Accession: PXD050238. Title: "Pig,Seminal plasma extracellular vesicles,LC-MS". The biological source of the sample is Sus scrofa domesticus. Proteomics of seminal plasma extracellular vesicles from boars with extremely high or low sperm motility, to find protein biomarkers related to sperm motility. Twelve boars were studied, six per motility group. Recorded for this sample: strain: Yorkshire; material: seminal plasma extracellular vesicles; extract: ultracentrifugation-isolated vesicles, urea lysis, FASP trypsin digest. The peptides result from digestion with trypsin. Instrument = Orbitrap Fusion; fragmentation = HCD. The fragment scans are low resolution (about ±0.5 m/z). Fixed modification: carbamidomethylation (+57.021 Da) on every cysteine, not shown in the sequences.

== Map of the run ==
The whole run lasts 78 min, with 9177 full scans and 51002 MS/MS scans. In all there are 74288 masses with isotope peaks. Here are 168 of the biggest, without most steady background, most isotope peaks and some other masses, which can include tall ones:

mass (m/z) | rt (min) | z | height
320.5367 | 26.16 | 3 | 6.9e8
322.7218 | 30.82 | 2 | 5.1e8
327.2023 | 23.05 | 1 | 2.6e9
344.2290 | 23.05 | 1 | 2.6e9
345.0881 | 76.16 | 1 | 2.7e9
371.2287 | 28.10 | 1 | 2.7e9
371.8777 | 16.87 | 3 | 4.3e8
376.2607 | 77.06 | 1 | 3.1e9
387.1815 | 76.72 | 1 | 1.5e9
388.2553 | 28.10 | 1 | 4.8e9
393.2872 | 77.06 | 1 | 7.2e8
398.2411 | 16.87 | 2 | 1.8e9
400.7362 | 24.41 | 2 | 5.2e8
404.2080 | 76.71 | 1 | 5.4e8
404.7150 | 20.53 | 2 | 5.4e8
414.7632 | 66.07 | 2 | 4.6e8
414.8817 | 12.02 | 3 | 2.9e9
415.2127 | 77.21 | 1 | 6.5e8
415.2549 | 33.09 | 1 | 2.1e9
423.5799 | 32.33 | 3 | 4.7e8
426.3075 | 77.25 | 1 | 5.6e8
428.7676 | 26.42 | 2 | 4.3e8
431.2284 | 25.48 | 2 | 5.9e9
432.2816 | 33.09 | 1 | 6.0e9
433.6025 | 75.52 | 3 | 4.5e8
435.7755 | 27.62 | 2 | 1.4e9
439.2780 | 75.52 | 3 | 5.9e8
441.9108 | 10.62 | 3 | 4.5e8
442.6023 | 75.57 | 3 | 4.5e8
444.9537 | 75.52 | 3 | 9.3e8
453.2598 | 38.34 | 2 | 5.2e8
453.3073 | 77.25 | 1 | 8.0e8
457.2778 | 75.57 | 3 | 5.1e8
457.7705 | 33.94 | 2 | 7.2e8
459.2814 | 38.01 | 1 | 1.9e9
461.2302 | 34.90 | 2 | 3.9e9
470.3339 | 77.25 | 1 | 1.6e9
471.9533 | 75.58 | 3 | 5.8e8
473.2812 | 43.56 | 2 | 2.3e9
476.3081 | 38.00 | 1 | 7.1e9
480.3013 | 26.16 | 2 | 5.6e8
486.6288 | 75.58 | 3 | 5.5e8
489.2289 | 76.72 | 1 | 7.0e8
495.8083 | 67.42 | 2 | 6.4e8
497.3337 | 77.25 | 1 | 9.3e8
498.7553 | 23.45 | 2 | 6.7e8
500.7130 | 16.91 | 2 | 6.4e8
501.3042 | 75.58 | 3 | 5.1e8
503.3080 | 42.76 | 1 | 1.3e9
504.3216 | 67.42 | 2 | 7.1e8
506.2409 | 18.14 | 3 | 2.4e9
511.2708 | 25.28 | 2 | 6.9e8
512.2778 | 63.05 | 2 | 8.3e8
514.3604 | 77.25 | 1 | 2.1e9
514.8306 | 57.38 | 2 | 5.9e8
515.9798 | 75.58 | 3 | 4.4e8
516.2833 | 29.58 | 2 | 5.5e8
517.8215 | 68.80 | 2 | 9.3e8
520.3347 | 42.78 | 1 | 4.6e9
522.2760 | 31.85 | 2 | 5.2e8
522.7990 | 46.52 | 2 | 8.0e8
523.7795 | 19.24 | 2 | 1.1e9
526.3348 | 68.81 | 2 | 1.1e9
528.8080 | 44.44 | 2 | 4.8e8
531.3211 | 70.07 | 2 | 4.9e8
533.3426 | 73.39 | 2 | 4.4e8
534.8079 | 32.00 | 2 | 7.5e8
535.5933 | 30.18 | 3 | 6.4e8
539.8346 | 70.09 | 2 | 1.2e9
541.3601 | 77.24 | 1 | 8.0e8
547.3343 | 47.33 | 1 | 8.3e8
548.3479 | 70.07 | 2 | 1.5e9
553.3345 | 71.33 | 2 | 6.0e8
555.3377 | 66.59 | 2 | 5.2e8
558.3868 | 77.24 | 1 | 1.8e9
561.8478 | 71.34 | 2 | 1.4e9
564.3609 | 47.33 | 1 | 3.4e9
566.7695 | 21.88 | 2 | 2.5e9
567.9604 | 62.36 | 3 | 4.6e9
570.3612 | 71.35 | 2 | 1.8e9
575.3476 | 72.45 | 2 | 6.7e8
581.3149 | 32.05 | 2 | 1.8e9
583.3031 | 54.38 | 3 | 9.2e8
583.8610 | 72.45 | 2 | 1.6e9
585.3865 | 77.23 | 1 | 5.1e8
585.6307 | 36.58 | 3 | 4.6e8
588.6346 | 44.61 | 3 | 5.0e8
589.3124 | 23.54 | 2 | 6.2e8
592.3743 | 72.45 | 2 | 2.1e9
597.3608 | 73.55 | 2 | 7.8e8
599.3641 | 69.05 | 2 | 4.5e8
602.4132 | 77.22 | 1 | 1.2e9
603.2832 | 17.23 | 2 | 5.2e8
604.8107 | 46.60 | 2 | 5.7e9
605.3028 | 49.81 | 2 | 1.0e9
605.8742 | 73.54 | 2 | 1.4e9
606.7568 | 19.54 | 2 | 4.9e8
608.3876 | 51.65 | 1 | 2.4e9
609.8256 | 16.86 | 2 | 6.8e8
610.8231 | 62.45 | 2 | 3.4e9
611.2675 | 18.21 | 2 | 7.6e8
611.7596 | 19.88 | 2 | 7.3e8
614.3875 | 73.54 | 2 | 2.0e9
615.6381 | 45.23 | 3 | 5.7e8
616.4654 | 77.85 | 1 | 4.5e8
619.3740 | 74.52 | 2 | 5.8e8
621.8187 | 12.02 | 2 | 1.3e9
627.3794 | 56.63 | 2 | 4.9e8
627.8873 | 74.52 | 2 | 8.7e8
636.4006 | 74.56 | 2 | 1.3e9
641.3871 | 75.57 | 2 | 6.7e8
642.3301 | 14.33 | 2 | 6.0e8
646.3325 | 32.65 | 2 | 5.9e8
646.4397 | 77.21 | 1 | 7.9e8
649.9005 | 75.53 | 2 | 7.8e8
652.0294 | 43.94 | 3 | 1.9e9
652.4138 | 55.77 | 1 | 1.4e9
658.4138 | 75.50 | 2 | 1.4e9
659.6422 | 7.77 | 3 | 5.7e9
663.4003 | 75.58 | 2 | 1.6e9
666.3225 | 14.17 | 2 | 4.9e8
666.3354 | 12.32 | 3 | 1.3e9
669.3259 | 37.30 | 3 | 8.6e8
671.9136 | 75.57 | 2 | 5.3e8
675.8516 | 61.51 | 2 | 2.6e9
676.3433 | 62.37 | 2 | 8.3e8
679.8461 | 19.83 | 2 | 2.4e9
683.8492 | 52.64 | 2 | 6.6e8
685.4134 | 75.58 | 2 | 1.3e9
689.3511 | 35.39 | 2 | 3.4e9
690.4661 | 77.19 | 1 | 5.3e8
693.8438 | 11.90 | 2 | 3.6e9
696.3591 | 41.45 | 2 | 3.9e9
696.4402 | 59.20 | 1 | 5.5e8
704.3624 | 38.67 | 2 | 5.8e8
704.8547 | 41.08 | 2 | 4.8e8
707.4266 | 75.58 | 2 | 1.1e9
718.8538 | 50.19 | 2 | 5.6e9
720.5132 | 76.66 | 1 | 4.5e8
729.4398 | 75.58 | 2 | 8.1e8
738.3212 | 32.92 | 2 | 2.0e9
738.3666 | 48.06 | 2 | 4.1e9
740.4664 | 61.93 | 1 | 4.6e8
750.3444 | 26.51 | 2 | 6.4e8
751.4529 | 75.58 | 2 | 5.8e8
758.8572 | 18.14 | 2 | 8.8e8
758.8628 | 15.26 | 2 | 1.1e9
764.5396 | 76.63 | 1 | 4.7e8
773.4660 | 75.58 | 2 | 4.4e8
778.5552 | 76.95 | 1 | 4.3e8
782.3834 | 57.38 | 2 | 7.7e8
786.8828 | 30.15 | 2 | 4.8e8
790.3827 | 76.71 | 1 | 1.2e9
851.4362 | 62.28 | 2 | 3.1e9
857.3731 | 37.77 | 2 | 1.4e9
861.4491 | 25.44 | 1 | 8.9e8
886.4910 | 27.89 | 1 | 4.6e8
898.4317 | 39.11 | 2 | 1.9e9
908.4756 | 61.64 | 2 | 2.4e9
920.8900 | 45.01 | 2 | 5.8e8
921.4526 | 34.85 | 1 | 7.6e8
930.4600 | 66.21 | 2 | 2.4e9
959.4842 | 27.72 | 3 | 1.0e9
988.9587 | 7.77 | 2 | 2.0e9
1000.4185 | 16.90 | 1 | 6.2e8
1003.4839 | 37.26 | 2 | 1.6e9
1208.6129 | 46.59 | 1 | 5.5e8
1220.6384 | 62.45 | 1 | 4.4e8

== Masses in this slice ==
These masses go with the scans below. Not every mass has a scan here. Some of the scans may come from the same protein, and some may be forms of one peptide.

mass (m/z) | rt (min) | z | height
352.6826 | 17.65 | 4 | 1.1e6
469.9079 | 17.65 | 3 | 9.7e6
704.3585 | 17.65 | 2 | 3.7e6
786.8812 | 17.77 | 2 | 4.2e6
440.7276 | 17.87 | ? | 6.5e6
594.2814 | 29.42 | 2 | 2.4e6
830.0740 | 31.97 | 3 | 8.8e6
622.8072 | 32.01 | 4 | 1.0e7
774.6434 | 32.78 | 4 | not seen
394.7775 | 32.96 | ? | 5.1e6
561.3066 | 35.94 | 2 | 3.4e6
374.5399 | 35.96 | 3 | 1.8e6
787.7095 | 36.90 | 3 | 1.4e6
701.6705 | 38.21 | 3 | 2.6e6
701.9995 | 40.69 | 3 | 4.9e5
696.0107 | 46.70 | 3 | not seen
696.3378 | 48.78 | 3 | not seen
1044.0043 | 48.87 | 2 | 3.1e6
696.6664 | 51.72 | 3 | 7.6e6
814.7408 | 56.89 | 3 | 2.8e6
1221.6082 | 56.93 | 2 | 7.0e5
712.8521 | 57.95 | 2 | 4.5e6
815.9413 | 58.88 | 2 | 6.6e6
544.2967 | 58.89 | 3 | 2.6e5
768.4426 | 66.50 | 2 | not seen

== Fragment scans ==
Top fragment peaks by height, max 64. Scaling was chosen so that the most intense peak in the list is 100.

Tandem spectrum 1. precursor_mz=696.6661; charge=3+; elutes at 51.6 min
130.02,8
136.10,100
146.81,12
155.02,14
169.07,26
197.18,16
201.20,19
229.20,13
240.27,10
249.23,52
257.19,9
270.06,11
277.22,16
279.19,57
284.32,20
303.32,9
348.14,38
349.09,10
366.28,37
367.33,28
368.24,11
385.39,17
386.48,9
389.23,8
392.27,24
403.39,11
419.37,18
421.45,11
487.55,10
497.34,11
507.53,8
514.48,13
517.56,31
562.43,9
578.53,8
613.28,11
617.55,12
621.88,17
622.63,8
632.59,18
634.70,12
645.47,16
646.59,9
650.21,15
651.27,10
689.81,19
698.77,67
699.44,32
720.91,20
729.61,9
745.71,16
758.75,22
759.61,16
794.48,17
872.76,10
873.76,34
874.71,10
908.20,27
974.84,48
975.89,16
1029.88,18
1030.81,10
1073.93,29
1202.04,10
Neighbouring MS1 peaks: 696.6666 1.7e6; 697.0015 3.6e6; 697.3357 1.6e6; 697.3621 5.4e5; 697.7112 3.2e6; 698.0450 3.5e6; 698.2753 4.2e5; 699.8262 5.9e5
Ranked matches:
1) YN(deam)SMPVPGPN(deam)GTILMETHK [confident, 98%]
Ions assigned: {"Y immonium": 136.10, "y13(2+)": 698.77, "b2": 279.19, "b4(2+)": 249.23, "b3": 366.28, "y2": 284.32, "y3": 385.39, "y5": 645.47, "y12(2+)": 650.21, "y4": 514.48, "b4": 497.34, "y5 M+1": 646.59}

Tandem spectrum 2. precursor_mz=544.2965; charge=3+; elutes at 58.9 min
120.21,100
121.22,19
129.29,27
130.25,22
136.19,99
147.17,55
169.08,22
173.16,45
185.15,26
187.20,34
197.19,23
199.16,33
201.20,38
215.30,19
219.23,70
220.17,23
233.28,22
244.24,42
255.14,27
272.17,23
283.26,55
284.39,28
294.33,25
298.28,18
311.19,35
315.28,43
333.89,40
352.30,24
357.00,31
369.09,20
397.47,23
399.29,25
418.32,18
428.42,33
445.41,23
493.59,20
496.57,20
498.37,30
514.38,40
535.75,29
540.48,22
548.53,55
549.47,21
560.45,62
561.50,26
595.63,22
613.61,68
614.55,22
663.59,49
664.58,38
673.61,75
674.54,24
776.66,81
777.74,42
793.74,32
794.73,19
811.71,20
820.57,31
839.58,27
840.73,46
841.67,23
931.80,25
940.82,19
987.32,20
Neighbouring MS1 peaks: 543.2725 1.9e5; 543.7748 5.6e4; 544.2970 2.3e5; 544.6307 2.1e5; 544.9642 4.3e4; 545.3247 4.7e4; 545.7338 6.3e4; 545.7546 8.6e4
Ranked matches:
1) VPSITDPTFIDQAVK [confident, 99%]
Ions assigned: {"F immonium": 120.21, "y6": 673.61, "b6": 613.61, "y5": 560.45, "y1": 147.17, "y7": 820.57, "b5": 498.37, "y1-H2O": 129.29, "y5 M+1": 561.50, "b2": 197.19, "y4": 445.41, "b4": 397.47, "b6 M+1": 614.55, "b8": 811.71}

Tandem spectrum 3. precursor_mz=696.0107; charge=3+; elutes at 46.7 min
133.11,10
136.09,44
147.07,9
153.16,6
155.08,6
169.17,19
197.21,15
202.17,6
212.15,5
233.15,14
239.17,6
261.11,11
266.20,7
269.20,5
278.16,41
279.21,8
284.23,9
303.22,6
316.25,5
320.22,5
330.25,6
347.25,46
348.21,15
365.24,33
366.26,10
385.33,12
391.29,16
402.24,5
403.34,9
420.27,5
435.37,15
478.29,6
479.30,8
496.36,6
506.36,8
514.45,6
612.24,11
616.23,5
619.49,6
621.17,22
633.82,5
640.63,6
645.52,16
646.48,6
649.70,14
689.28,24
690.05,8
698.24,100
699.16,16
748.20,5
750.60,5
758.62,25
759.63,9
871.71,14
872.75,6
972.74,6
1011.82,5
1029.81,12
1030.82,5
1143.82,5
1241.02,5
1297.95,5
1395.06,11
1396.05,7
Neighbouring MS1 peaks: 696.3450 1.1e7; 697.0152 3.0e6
Compared with scan 1, this peptide measures about 1.97 Da lighter. The peaks in common include scan 1's y2, y3, y4 and y5.
Ranked matches:
1) YNSMPVPGPNGTILMETHK [confident, 99%]
Ions assigned: {"y13(2+)": 698.24, "Y immonium": 136.09, "b2": 278.16, "b3": 365.24, "y6": 758.62, "y13-H2O(2+)": 689.28, "y11(2+)": 621.17, "y5": 645.52, "y12(2+)": 649.70, "y7": 871.71, "y3": 385.33, "y9": 1029.81, "y11-H2O(2+)": 612.24, "y13": 1395.06, "b3 M+1": 366.26, "y1": 147.07, "y2": 284.23, "y6 M+1": 759.63, "b4-NH3": 479.30, "y13 M+1": 1396.05, "y7 M+1": 872.75, "y5 M+1": 646.48, "b4-H2O": 478.29, "y8": 972.74, "y12-H2O(2+)": 640.63, "y4": 514.45, "y10": 1143.82, "y12": 1297.95, "y9-H2O": 1011.82, "y9 M+1": 1030.82, "y11": 1241.02}

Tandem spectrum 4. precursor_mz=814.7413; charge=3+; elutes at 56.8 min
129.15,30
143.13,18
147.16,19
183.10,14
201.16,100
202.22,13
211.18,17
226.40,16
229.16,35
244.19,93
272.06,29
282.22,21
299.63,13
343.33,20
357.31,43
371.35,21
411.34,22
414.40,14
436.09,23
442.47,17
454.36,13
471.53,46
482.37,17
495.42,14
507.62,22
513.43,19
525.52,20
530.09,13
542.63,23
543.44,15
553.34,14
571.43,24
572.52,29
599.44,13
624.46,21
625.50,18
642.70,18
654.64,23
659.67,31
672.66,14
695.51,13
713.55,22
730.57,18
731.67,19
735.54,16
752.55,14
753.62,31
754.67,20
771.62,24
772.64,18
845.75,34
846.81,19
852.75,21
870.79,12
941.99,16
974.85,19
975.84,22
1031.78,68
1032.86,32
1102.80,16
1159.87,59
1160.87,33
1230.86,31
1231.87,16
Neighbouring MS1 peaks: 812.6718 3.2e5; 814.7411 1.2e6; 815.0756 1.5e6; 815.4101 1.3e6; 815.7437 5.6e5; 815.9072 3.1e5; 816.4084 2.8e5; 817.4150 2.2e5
Ranked matches:
1) EVAEAATVVAAAEAGAGEDASSQLPK [confident, 99%]
Ions assigned: {"a2": 201.16, "y2": 244.19, "y10": 1031.78, "y12": 1159.87, "y3": 357.31, "b2": 229.16, "y8": 845.75, "y12 M+1": 1160.87, "y10 M+1": 1032.86, "y6": 659.67, "y13": 1230.86, "b8-H2O": 753.62, "y5": 572.52, "b6": 571.43, "b8": 771.62, "y7-NH3": 713.55, "b4-H2O": 411.34, "b9-H2O": 852.75, "y9": 974.85, "y1": 147.16, "y8 M+1": 846.81, "b14(2+)": 642.70, "y7": 730.57, "b5-H2O": 482.37, "y13 M+1": 1231.87, "y2-H2O": 226.40, "y11": 1102.80, "b7": 672.66, "b9": 870.79}

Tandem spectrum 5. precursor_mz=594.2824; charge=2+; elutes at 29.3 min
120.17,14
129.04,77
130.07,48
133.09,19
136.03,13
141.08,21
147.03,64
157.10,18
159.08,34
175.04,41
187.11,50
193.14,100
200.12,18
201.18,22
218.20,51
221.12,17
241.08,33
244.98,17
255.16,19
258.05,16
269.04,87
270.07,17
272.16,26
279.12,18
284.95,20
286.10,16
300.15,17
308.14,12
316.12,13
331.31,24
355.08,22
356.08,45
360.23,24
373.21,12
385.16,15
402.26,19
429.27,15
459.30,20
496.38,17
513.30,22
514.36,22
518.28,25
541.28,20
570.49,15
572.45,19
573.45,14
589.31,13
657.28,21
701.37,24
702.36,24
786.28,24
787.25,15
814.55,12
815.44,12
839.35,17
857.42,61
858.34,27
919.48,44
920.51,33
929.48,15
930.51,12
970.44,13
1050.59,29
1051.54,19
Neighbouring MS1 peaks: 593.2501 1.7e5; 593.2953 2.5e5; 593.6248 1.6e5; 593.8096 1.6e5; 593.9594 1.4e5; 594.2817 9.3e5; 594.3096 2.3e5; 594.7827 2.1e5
Ranked matches:
1) HMSWDEALAK [confident, 99%]
Ions assigned: {"b2": 269.04, "y1-H2O": 129.04, "y1": 147.03, "b7": 857.42, "y2": 218.20, "b3": 356.08, "y8": 919.48, "W immonium": 159.08, "a2": 241.08, "y8 M+1": 920.51, "y9": 1050.59, "b7 M+1": 858.34, "b6": 786.28, "y3": 331.31, "y5-NH3 or a4": 514.36, "y5-H2O": 513.30, "y2-NH3": 201.18, "b5": 657.28, "y9 M+1": 1051.54, "y4": 402.26, "y2-H2O": 200.12, "b7-H2O": 839.35, "b6 M+1": 787.25, "b8": 970.44}

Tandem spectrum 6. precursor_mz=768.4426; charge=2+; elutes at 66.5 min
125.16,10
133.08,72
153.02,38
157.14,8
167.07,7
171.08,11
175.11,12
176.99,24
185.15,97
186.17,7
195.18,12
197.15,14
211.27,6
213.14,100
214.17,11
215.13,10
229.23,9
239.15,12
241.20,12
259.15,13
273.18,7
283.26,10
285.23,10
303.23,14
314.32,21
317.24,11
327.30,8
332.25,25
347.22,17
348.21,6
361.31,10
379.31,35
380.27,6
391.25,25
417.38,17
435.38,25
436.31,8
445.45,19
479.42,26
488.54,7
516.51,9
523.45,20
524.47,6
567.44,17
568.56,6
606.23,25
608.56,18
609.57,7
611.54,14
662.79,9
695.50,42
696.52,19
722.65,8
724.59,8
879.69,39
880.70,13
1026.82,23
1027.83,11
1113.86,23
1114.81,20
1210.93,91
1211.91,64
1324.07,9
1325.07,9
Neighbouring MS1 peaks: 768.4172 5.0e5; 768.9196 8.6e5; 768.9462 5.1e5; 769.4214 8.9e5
Ranked matches: no peptide assigned

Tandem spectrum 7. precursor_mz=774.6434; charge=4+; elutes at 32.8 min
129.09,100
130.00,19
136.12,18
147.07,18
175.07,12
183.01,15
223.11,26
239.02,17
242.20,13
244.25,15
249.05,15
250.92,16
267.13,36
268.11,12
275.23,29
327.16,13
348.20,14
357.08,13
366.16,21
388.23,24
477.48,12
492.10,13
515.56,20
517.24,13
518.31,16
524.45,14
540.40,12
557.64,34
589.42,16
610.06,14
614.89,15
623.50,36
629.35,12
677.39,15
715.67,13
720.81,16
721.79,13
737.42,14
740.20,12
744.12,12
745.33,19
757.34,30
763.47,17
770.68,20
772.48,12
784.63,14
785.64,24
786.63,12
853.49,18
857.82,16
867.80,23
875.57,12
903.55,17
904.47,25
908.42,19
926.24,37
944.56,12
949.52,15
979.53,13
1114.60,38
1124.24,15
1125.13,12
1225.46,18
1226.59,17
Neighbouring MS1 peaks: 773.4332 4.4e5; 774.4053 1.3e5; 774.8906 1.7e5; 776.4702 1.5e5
Ranked matches:
1) HEVLKEN(deam)GVTHPIDYHTTDYVEEIKK [likely, 75%]
2) HEVLKENGVTHPIDYHTTDYVEEIKK isolated at M+1 [unlikely, 5%]
Ions assigned (first sequence): {"y1-H2O": 129.09, "y15(2+)": 926.24, "b2": 267.13, "b11(2+)": 623.50, "y2": 275.23, "y3": 388.23, "b3": 366.16, "y6": 745.33, "y7 or b8": 908.42, "Y immonium": 136.12, "y10 or b21(2+)": 1225.46, "y1": 147.07, "b23(3+)": 903.55, "a2": 239.02, "y12(2+)": 763.47, "b2-H2O": 249.05, "b3-H2O": 348.20, "b14(3+)": 524.45, "a9": 979.53, "y4": 517.24, "y5-NH3": 629.35}

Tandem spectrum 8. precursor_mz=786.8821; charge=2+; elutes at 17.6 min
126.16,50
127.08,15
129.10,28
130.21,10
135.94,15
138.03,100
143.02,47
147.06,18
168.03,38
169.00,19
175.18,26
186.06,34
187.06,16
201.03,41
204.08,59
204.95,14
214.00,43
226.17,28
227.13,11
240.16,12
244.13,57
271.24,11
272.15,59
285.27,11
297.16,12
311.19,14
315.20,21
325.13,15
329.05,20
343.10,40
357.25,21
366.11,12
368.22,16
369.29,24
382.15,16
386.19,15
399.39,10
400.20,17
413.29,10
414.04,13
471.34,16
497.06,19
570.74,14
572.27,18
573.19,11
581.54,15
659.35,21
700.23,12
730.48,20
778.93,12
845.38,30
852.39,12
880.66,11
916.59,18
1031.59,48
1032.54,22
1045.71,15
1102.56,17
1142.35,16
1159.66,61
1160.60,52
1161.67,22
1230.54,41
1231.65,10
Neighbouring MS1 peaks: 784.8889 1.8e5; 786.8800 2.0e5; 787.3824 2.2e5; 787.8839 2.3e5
Compared with scan 4, this peptide measures about 869.45 Da lighter. Shared peaks include that scan's y5, y6, y7, y8, y10, y11, y12 and y13.
Ranked matches:
1) AAAEAGAGEDASSQLPK [confident, 99%]
Ions assigned: {"y12": 1159.66, "y2": 244.13, "y12 M+1": 1160.60, "y10": 1031.59, "b2": 143.02, "b3": 214.00, "y13": 1230.54, "b4": 343.10, "a3": 186.06, "y8": 845.38, "y2-H2O": 226.17, "y1-H2O": 129.10, "y10 M+1": 1032.54, "a4": 315.20, "y3": 357.25, "y6": 659.35, "y7": 730.48, "y5": 572.27, "y1": 147.06, "y11": 1102.56, "b4-H2O": 325.13, "a5": 386.19, "b5": 414.04, "y13 M+1": 1231.65}

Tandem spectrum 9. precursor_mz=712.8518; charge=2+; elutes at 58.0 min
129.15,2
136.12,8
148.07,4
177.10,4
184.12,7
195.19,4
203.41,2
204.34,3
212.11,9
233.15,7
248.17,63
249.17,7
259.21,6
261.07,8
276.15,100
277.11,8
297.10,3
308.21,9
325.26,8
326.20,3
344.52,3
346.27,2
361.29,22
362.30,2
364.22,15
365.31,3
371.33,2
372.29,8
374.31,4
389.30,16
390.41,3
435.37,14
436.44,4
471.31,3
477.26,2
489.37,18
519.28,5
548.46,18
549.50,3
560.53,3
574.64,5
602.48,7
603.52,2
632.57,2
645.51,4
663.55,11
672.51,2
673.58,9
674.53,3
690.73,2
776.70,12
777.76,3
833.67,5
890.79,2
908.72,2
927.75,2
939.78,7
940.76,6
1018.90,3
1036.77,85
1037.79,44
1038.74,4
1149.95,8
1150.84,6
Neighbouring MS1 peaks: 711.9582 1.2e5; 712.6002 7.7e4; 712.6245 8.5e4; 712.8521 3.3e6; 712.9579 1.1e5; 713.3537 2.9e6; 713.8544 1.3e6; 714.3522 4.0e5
Ranked matches:
1) QFQDTCKIQTR [possible, 45%]
Ions assigned: {"b2 or y2": 276.15, "a2": 248.17, "b5-H2O": 602.48, "b4": 519.28, "y5": 645.51, "b7": 908.72}

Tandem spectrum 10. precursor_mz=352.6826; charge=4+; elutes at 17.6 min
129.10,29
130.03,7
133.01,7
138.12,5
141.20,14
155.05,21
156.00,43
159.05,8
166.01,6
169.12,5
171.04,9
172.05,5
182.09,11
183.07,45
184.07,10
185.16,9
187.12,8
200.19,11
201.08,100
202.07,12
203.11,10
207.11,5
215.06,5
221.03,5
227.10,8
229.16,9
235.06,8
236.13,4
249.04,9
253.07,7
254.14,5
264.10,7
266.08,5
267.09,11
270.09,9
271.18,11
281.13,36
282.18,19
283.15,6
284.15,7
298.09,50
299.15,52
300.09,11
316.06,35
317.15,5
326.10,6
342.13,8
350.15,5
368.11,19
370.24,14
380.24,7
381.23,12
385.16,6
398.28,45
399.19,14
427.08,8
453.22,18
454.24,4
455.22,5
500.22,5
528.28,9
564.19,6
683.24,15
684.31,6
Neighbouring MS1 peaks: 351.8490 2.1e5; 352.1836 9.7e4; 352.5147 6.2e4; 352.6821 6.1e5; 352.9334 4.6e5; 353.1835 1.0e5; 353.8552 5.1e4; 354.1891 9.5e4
Ranked matches:
1) KAVVVDITEHCH [confident, 99%]
Ions assigned: {"b3": 299.15, "y2-H2O": 298.09, "b4": 398.28, "b2-NH3": 183.07, "y1": 156.00, "b3-H2O": 281.13, "y2": 316.06, "y3": 453.22, "y5": 683.24, "a4": 370.24, "b4 M+1": 399.19, "b4-NH3": 381.23, "a3": 271.18, "b2": 200.19, "b2-H2O": 182.09, "y5(2+)": 342.13, "y3(2+)": 227.10, "b4-H2O": 380.24, "y5 M+1": 684.31, "y4-H2O": 564.19, "y3 M+1": 454.24}

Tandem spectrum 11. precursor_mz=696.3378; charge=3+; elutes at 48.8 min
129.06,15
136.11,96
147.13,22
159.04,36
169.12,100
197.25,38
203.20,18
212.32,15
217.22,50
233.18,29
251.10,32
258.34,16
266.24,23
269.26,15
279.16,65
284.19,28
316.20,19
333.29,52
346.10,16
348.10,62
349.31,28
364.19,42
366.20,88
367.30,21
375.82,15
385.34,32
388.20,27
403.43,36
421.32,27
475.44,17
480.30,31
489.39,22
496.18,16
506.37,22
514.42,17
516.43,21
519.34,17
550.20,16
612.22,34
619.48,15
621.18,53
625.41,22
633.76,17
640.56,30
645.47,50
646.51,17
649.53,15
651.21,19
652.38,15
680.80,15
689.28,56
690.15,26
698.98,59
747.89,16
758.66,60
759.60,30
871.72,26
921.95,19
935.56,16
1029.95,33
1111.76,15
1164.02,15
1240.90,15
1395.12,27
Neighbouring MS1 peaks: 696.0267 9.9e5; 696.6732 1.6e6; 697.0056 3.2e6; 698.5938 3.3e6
Against scan 1, this peptide measures about 0.98 Da lighter. Recurring here: that scan's b2, b3, y2, y3, y4 and y5.
Ranked matches:
1) YN(deam)SMPVPGPNGTILMETHK [confident, 98%]
Ions assigned: {"Y immonium": 136.11, "b3": 366.20, "b2": 279.16, "y6": 758.66, "y11(2+)": 621.18, "y5": 645.47, "y3": 385.34, "a2": 251.10, "b4-NH3": 480.30, "y6 M+1": 759.60, "y12-H2O(2+)": 640.56, "y2": 284.19, "y7": 871.72, "y2-H2O": 266.24, "y9-H2O(2+)": 506.37, "y1": 147.13, "b3 M+1": 367.30, "y5 M+1": 646.51, "y4": 514.42, "y14(2+)": 747.89, "y11": 1240.90, "y12(2+)": 649.53}

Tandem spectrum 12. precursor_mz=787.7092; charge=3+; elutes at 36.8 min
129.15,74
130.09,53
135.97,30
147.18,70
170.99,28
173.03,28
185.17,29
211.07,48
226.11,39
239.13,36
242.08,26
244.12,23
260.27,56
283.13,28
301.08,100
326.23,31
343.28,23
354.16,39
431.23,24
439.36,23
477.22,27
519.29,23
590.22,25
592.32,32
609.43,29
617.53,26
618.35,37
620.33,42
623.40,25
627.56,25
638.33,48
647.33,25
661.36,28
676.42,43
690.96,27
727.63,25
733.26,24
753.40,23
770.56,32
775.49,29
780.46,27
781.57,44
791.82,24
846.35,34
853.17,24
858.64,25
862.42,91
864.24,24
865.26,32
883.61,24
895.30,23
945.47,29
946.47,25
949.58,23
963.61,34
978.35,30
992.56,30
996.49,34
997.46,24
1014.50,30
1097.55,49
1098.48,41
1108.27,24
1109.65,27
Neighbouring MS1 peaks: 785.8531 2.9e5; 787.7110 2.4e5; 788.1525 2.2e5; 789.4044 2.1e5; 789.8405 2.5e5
Ranked matches:
1) ENGVTHPIDYHTTDYVEEIK isolated at M+1 [confident, 99%]
Ions assigned: {"b3": 301.08, "y1-H2O": 129.15, "y1": 147.18, "y2": 260.27, "y9": 1097.55, "b6": 638.33, "precursor-H2O(3+)": 781.57, "b6-H2O": 620.33, "y9 M+1": 1098.48, "b2-H2O": 226.11, "y8": 996.49, "b9": 963.61, "Y immonium": 135.97, "b9-H2O": 945.47, "b3-H2O": 283.13, "y6": 780.46, "y5": 617.53, "b11-H2O(2+)": 623.40, "y8 M+1": 997.46, "b2": 244.12}

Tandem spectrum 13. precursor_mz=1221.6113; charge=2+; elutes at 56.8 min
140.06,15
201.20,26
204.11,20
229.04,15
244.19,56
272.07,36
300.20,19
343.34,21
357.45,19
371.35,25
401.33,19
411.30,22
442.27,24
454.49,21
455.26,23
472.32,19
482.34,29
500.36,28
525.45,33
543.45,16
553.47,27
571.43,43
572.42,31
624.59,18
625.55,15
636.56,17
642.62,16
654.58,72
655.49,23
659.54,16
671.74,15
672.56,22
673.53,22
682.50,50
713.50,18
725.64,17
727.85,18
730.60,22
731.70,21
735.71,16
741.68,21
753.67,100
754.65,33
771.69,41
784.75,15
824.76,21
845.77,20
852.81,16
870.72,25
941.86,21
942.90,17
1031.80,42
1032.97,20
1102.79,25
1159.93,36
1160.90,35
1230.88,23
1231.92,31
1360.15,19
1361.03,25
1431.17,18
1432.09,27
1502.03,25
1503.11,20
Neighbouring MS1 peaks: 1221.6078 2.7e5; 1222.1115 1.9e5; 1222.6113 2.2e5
The same neutral mass as scan 4, in a different charge state and at about the same time. Recurring here: scan 4's y3, y6, y7, y8, y10, y11, y12 and y13.
Ranked matches:
1) EVAEAATVVAAAEAGAGEDASSQLPK [confident, 99%]
Ions assigned: {"b8-H2O": 753.67, "b7-H2O": 654.58, "y2": 244.19, "b6": 571.43, "y10": 1031.80, "b8": 771.69, "y12": 1159.93, "b8-H2O M+1": 754.65, "b5-H2O": 482.34, "b5": 500.36, "b6-H2O": 553.47, "a2": 201.20, "y16": 1502.03, "y11": 1102.79, "b9": 870.72, "b7-H2O M+1": 655.49, "y13": 1230.88, "b4-H2O": 411.30, "b7": 672.56, "y7": 730.60, "b10": 941.86, "y10 M+1": 1032.97, "y8": 845.77, "y16 M+1": 1503.11, "b3": 300.20, "y3": 357.45, "a4": 401.33, "a6": 543.45, "y6-NH3": 642.62, "b9-H2O": 852.81, "y6": 659.54}

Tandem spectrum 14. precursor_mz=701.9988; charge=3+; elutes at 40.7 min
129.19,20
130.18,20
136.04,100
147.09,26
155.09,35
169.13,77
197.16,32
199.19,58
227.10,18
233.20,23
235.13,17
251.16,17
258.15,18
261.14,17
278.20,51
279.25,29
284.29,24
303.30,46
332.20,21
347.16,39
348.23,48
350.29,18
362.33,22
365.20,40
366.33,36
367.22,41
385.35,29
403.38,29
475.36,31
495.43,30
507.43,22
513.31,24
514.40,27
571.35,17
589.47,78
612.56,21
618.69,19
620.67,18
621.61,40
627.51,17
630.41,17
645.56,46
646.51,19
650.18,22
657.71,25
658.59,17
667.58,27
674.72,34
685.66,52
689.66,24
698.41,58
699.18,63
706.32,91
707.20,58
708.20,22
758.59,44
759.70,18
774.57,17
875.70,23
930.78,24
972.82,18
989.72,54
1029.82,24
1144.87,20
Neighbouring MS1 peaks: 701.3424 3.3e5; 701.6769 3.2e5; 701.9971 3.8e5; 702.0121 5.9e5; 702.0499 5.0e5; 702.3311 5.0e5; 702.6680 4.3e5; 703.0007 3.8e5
Ranked matches:
1) YN(deam)SM(ox)PVPGPN(deam)GTILMETHK [unlikely, 20%]
2) YNSM(ox)PVPGPN(deam)GTILMETHK isolated at M+1 [unlikely, 10%]
Ions assigned (first sequence): {"Y immonium": 136.04, "y13(2+)": 698.41, "b3-H2O": 348.23, "y5": 645.56, "y6": 758.59, "y11(2+)": 621.61, "y3": 385.35, "y4": 514.40, "y1": 147.09, "y9": 1029.82, "y13-H2O(2+)": 689.66, "b4": 513.31, "y2": 284.29, "y12(2+)": 650.18, "y1-NH3": 130.18, "y1-H2O": 129.19, "y10": 1144.87, "y5 M+1": 646.51, "y6 M+1": 759.70, "y8": 972.82, "a2": 251.16, "b2-H2O": 261.14, "y5-H2O": 627.51}

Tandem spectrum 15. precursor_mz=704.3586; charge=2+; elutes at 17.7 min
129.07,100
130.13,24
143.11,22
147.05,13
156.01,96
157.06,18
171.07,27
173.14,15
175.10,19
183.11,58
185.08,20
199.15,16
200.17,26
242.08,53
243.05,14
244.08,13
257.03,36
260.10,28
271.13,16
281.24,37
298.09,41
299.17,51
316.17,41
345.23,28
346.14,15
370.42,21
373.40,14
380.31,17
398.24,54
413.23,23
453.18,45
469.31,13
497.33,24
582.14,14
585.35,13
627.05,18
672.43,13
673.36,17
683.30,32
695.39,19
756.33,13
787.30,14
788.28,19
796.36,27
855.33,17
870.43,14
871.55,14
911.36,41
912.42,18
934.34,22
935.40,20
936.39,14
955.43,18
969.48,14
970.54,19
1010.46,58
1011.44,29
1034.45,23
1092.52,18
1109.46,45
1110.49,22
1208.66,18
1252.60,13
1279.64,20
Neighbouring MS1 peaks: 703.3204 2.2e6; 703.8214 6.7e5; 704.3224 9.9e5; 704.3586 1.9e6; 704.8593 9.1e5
The same neutral mass as scan 10, at another charge and at about the same time. Recurring here: that scan's b2, b3, b4, y1, y2, y3 and y5.
Ranked matches:
1) KAVVVDITEHCH [confident, 99%]
Ions assigned: {"y1": 156.01, "y8": 1010.46, "b2-NH3": 183.11, "b4": 398.24, "b3": 299.17, "y3": 453.18, "y9": 1109.46, "y7": 911.36, "y2": 316.17, "y2-H2O": 298.09, "b3-H2O": 281.24, "y5": 683.30, "y8 M+1": 1011.44, "y6": 796.36, "b2": 200.17, "b5": 497.33, "y9 M+1": 1110.49, "y11": 1279.64, "precursor-H2O(2+)": 695.39, "b9": 955.43, "y7 M+1": 912.42, "y10": 1208.66, "b10": 1092.52, "b4-H2O": 380.31, "a3": 271.13, "y4": 582.14, "a5": 469.31, "b11": 1252.60}

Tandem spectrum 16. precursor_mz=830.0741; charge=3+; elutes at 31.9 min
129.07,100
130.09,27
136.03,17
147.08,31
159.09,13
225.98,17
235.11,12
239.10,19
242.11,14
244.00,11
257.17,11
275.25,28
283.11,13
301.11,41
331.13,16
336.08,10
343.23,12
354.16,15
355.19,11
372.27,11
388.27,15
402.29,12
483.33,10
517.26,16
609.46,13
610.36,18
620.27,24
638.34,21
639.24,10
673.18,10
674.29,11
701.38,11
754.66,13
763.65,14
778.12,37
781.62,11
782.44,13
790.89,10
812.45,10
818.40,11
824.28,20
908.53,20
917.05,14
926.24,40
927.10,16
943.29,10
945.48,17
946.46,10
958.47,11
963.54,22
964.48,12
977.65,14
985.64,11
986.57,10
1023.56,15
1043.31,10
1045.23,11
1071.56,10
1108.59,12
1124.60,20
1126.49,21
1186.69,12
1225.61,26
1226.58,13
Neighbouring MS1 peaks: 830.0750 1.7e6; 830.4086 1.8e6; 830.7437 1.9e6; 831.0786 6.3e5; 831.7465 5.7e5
Ranked matches:
1) ENGVTHPIDYHTTDYVEEIKK [confident, 99%]
Ions assigned: {"y1-H2O": 129.07, "b3": 301.11, "y15(2+)": 926.24, "y1": 147.08, "y2": 275.25, "y10": 1225.61, "b6-H2O": 620.27, "b9": 963.54, "b10": 1126.49, "b6": 638.34, "y7": 908.53, "y9": 1124.60, "precursor-H2O(3+)": 824.28, "b9-H2O": 945.48, "Y immonium": 136.03, "y4": 517.26, "y3": 388.27, "y8": 1023.56, "y12(2+)": 763.65, "b3-H2O": 283.11, "y10 M+1": 1226.58, "b9 M+1": 964.48, "y17(2+)": 1045.23, "y2-H2O": 257.17, "b2": 244.00, "b14(2+)": 790.89, "b6 M+1": 639.24}

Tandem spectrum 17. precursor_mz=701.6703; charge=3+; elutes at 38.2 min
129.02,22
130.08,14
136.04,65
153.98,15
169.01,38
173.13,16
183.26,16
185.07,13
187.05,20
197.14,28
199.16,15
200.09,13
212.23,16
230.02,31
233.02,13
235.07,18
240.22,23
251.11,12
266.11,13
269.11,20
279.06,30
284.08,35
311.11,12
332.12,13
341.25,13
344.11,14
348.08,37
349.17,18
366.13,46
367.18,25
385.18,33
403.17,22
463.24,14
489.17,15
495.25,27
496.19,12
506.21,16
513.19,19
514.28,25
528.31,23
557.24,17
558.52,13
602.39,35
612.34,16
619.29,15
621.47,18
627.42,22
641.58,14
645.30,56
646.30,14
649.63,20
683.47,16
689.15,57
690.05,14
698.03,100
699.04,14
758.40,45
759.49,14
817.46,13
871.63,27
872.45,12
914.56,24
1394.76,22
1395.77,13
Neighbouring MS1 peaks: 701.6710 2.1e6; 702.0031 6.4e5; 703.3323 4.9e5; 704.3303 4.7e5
Relative to scan 1, this peptide measures about 15.01 Da heavier. Recurring here: that scan's b2, b3, y2, y3, y4 and y5.
Ranked matches:
1) YN(deam)SM(ox)PVPGPNGTILMETHK [probable, 95%]
Ions assigned: {"y13(2+)": 698.03, "Y immonium": 136.04, "y5": 645.30, "b3": 366.13, "y6": 758.40, "b3-H2O": 348.08, "y2": 284.08, "y3": 385.18, "b2": 279.06, "b4-H2O": 495.25, "y4": 514.28, "y13": 1394.76, "y12(2+)": 649.63, "b4": 513.19, "b11-H2O(2+)": 557.24, "y5 M+1": 646.30, "y6 M+1": 759.49, "y9(3+)": 344.11, "y13 M+1": 1395.77, "y2-H2O": 266.11, "a2": 251.11, "b4-H2O M+1": 496.19}

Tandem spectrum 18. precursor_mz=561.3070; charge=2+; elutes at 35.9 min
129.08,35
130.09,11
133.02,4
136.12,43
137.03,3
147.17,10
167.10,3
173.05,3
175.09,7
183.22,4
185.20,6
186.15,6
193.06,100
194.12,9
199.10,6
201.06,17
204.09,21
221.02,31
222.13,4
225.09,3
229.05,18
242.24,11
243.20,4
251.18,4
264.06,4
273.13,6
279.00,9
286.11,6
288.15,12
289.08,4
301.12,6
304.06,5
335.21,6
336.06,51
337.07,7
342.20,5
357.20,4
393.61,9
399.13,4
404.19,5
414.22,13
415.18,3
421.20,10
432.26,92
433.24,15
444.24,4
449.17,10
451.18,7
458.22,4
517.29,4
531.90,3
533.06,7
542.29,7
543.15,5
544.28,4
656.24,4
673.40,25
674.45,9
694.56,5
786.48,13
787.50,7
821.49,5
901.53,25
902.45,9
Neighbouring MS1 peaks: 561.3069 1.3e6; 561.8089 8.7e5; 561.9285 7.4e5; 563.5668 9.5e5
Ranked matches:
1) GYN(deam)LLKPMGK [confident, 99%]
Ions assigned: {"a2": 193.06, "y4": 432.26, "b3": 336.06, "Y immonium": 136.12, "y1-H2O": 129.08, "b2": 221.02, "y6": 673.40, "y8": 901.53, "y2": 204.09, "y4 M+1": 433.24, "y4-H2O": 414.22, "y7": 786.48, "y1": 147.17, "a4": 421.20, "b4": 449.17, "y6 M+1": 674.45, "y8 M+1": 902.45, "y5-H2O": 542.29, "y3": 335.21}

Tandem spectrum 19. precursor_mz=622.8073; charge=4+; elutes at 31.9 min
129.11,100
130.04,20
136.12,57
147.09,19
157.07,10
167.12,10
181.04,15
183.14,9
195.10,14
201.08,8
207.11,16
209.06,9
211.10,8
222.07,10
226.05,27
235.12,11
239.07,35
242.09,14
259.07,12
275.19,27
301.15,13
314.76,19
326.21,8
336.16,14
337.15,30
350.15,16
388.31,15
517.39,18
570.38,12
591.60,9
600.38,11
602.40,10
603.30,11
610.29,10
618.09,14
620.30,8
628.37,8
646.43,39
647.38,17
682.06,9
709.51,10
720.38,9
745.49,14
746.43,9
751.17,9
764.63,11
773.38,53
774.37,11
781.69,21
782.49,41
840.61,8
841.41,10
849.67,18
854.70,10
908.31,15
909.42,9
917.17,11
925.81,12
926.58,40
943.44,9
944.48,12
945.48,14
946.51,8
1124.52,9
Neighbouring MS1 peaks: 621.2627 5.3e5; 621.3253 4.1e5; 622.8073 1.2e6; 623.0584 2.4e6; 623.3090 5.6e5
The same neutral mass as scan 16, in a different charge state and at about the same time. Shared peaks include scan 16's b3, y1, y2, y3, y4 and y9.
Ranked matches:
1) ENGVTHPIDYHTTDYVEEIKK [confident, 99%]
Ions assigned: {"y1-H2O": 129.11, "Y immonium": 136.12, "y5": 646.43, "y2": 275.19, "b2-H2O": 226.05, "y1": 147.09, "y4": 517.39, "y5 M+1": 647.38, "y3": 388.31, "b9-H2O": 945.48, "y6": 745.49, "b3": 301.15, "a6": 610.29, "y11(2+)": 682.06, "y9": 1124.52, "y5-H2O": 628.37, "b6-H2O": 620.30, "b9-H2O M+1": 946.51}

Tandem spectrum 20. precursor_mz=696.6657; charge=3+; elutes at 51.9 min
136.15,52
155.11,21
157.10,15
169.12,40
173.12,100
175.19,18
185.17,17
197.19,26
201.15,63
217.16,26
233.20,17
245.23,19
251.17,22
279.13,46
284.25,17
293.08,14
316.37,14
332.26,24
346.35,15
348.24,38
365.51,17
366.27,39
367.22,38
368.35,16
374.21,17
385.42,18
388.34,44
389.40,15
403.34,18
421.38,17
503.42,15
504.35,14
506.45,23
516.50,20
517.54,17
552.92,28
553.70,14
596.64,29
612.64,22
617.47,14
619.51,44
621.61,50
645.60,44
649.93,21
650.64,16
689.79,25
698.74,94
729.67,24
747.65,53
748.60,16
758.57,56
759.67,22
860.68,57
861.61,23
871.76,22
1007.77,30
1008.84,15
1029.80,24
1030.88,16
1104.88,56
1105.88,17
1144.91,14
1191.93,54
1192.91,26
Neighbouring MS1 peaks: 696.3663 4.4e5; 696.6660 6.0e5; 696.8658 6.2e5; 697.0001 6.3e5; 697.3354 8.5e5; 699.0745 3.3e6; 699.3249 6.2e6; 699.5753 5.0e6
Same precursor as scan 1 and at about the same time. Recurring here: that scan's b2, b3, y2, y3, y5, y12(2+) and y13(2+).
Ranked matches:
1) YN(deam)SMPVPGPN(deam)GTILMETHK [confident, 98%]
Ions assigned: {"y13(2+)": 698.74, "y6": 758.57, "Y immonium": 136.15, "y11(2+)": 621.61, "b2": 279.13, "y5": 645.60, "b3": 366.27, "b3-H2O": 348.24, "y9": 1029.80, "a2": 251.17, "y6 M+1": 759.67, "y7": 871.76, "y12(2+)": 649.93, "y3": 385.42, "y2": 284.25, "y9 M+1": 1030.88}

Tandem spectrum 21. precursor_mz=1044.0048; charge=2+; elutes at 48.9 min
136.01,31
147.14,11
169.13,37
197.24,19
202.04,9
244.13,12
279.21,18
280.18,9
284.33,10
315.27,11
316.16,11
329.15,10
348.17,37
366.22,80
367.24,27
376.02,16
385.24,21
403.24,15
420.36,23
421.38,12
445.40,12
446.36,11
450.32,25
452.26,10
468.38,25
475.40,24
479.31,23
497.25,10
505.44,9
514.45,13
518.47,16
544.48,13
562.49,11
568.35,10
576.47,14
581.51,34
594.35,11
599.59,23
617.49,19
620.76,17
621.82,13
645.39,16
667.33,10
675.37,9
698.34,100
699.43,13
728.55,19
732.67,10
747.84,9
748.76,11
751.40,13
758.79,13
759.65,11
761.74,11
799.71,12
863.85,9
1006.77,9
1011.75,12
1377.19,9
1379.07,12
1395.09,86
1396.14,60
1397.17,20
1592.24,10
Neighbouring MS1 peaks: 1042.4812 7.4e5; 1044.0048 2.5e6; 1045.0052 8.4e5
The same neutral mass as scan 11, in a different charge state and at about the same time. Recurring here: scan 11's b2, b3, y1, y2, y3, y4 and y5.
Ranked matches:
1) YN(deam)SMPVPGPNGTILMETHK [probable, 95%]
Ions assigned: {"y13(2+)": 698.34, "b3": 366.22, "b3-H2O": 348.17, "b4-H2O": 479.31, "y3": 385.24, "b2": 279.21, "y5": 645.39, "y4": 514.45, "y1": 147.14, "b5": 594.35, "b4": 497.25, "y2": 284.33, "b6-H2O": 675.37}

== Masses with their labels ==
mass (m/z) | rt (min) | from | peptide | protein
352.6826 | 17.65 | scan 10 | KAVVVDITEHCH | SLC31A1
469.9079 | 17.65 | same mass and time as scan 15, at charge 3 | KAVVVDITEHCH | SLC31A1
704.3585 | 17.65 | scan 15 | KAVVVDITEHCH | SLC31A1
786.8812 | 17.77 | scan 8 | AAAEAGAGEDASSQLPK | VAT1
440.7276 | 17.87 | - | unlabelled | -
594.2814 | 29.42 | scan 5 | HMSWDEALAK | SCP domain-containing protein (A0A8D1TJR6)
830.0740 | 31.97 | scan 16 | ENGVTHPIDYHTTDYVEEIKK | VAT1
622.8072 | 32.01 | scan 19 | ENGVTHPIDYHTTDYVEEIKK | VAT1
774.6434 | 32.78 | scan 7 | HEVLKEN(deam)GVTHPIDYHTTDYVEEIKK (uncertain) | VAT1, if the peptide is right
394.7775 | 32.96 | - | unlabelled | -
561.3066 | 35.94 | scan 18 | GYN(deam)LLKPMGK | VAT1
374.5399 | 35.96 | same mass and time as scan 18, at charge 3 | GYN(deam)LLKPMGK | VAT1
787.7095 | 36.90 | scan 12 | ENGVTHPIDYHTTDYVEEIK isolated at M+1 | VAT1
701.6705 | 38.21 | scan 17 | YN(deam)SM(ox)PVPGPNGTILMETHK | SLC31A1
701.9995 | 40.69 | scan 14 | YN(deam)SM(ox)PVPGPN(deam)GTILMETHK (only a guess) | SLC31A1, if the peptide is right
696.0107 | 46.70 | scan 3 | YNSMPVPGPNGTILMETHK | SLC31A1
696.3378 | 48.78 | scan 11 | YN(deam)SMPVPGPNGTILMETHK | SLC31A1
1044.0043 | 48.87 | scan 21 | YN(deam)SMPVPGPNGTILMETHK | SLC31A1
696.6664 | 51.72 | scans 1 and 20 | YN(deam)SMPVPGPN(deam)GTILMETHK | SLC31A1
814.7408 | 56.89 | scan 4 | EVAEAATVVAAAEAGAGEDASSQLPK | VAT1
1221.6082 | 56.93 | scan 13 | EVAEAATVVAAAEAGAGEDASSQLPK | VAT1
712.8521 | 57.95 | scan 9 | QFQDTCKIQTR (only a guess) | TAOK1, if the peptide is right
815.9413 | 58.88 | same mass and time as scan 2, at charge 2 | VPSITDPTFIDQAVK | SCP domain-containing protein (A0A8D1TJR6)
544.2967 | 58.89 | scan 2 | VPSITDPTFIDQAVK | SCP domain-containing protein (A0A8D1TJR6)
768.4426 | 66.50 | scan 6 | unlabelled | -

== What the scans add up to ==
- Scans 1, 3, 10, 11, 15, 17, 20 and 21: 2 peptides of High affinity copper uptake protein 1 (SLC31A1, Q8WNR0). These scans cover residues 102-120 and 178-189 of its 189 residues. Scan 14 may belong here too.
- Scans 2 and 5: 2 peptides of SCP domain-containing protein (A0A8D1TJR6). These scans cover residues 26-40 and 58-67 of its 248 residues.
- Scans 4, 8, 12, 13, 16, 18 and 19: 5 peptides of Synaptic vesicle membrane protein VAT-1 homolog (VAT1, A0A8D0YLH0). These scans cover residues 6-31, 238-258 and 279-288 of its 400 residues. Scan 7 may belong here too.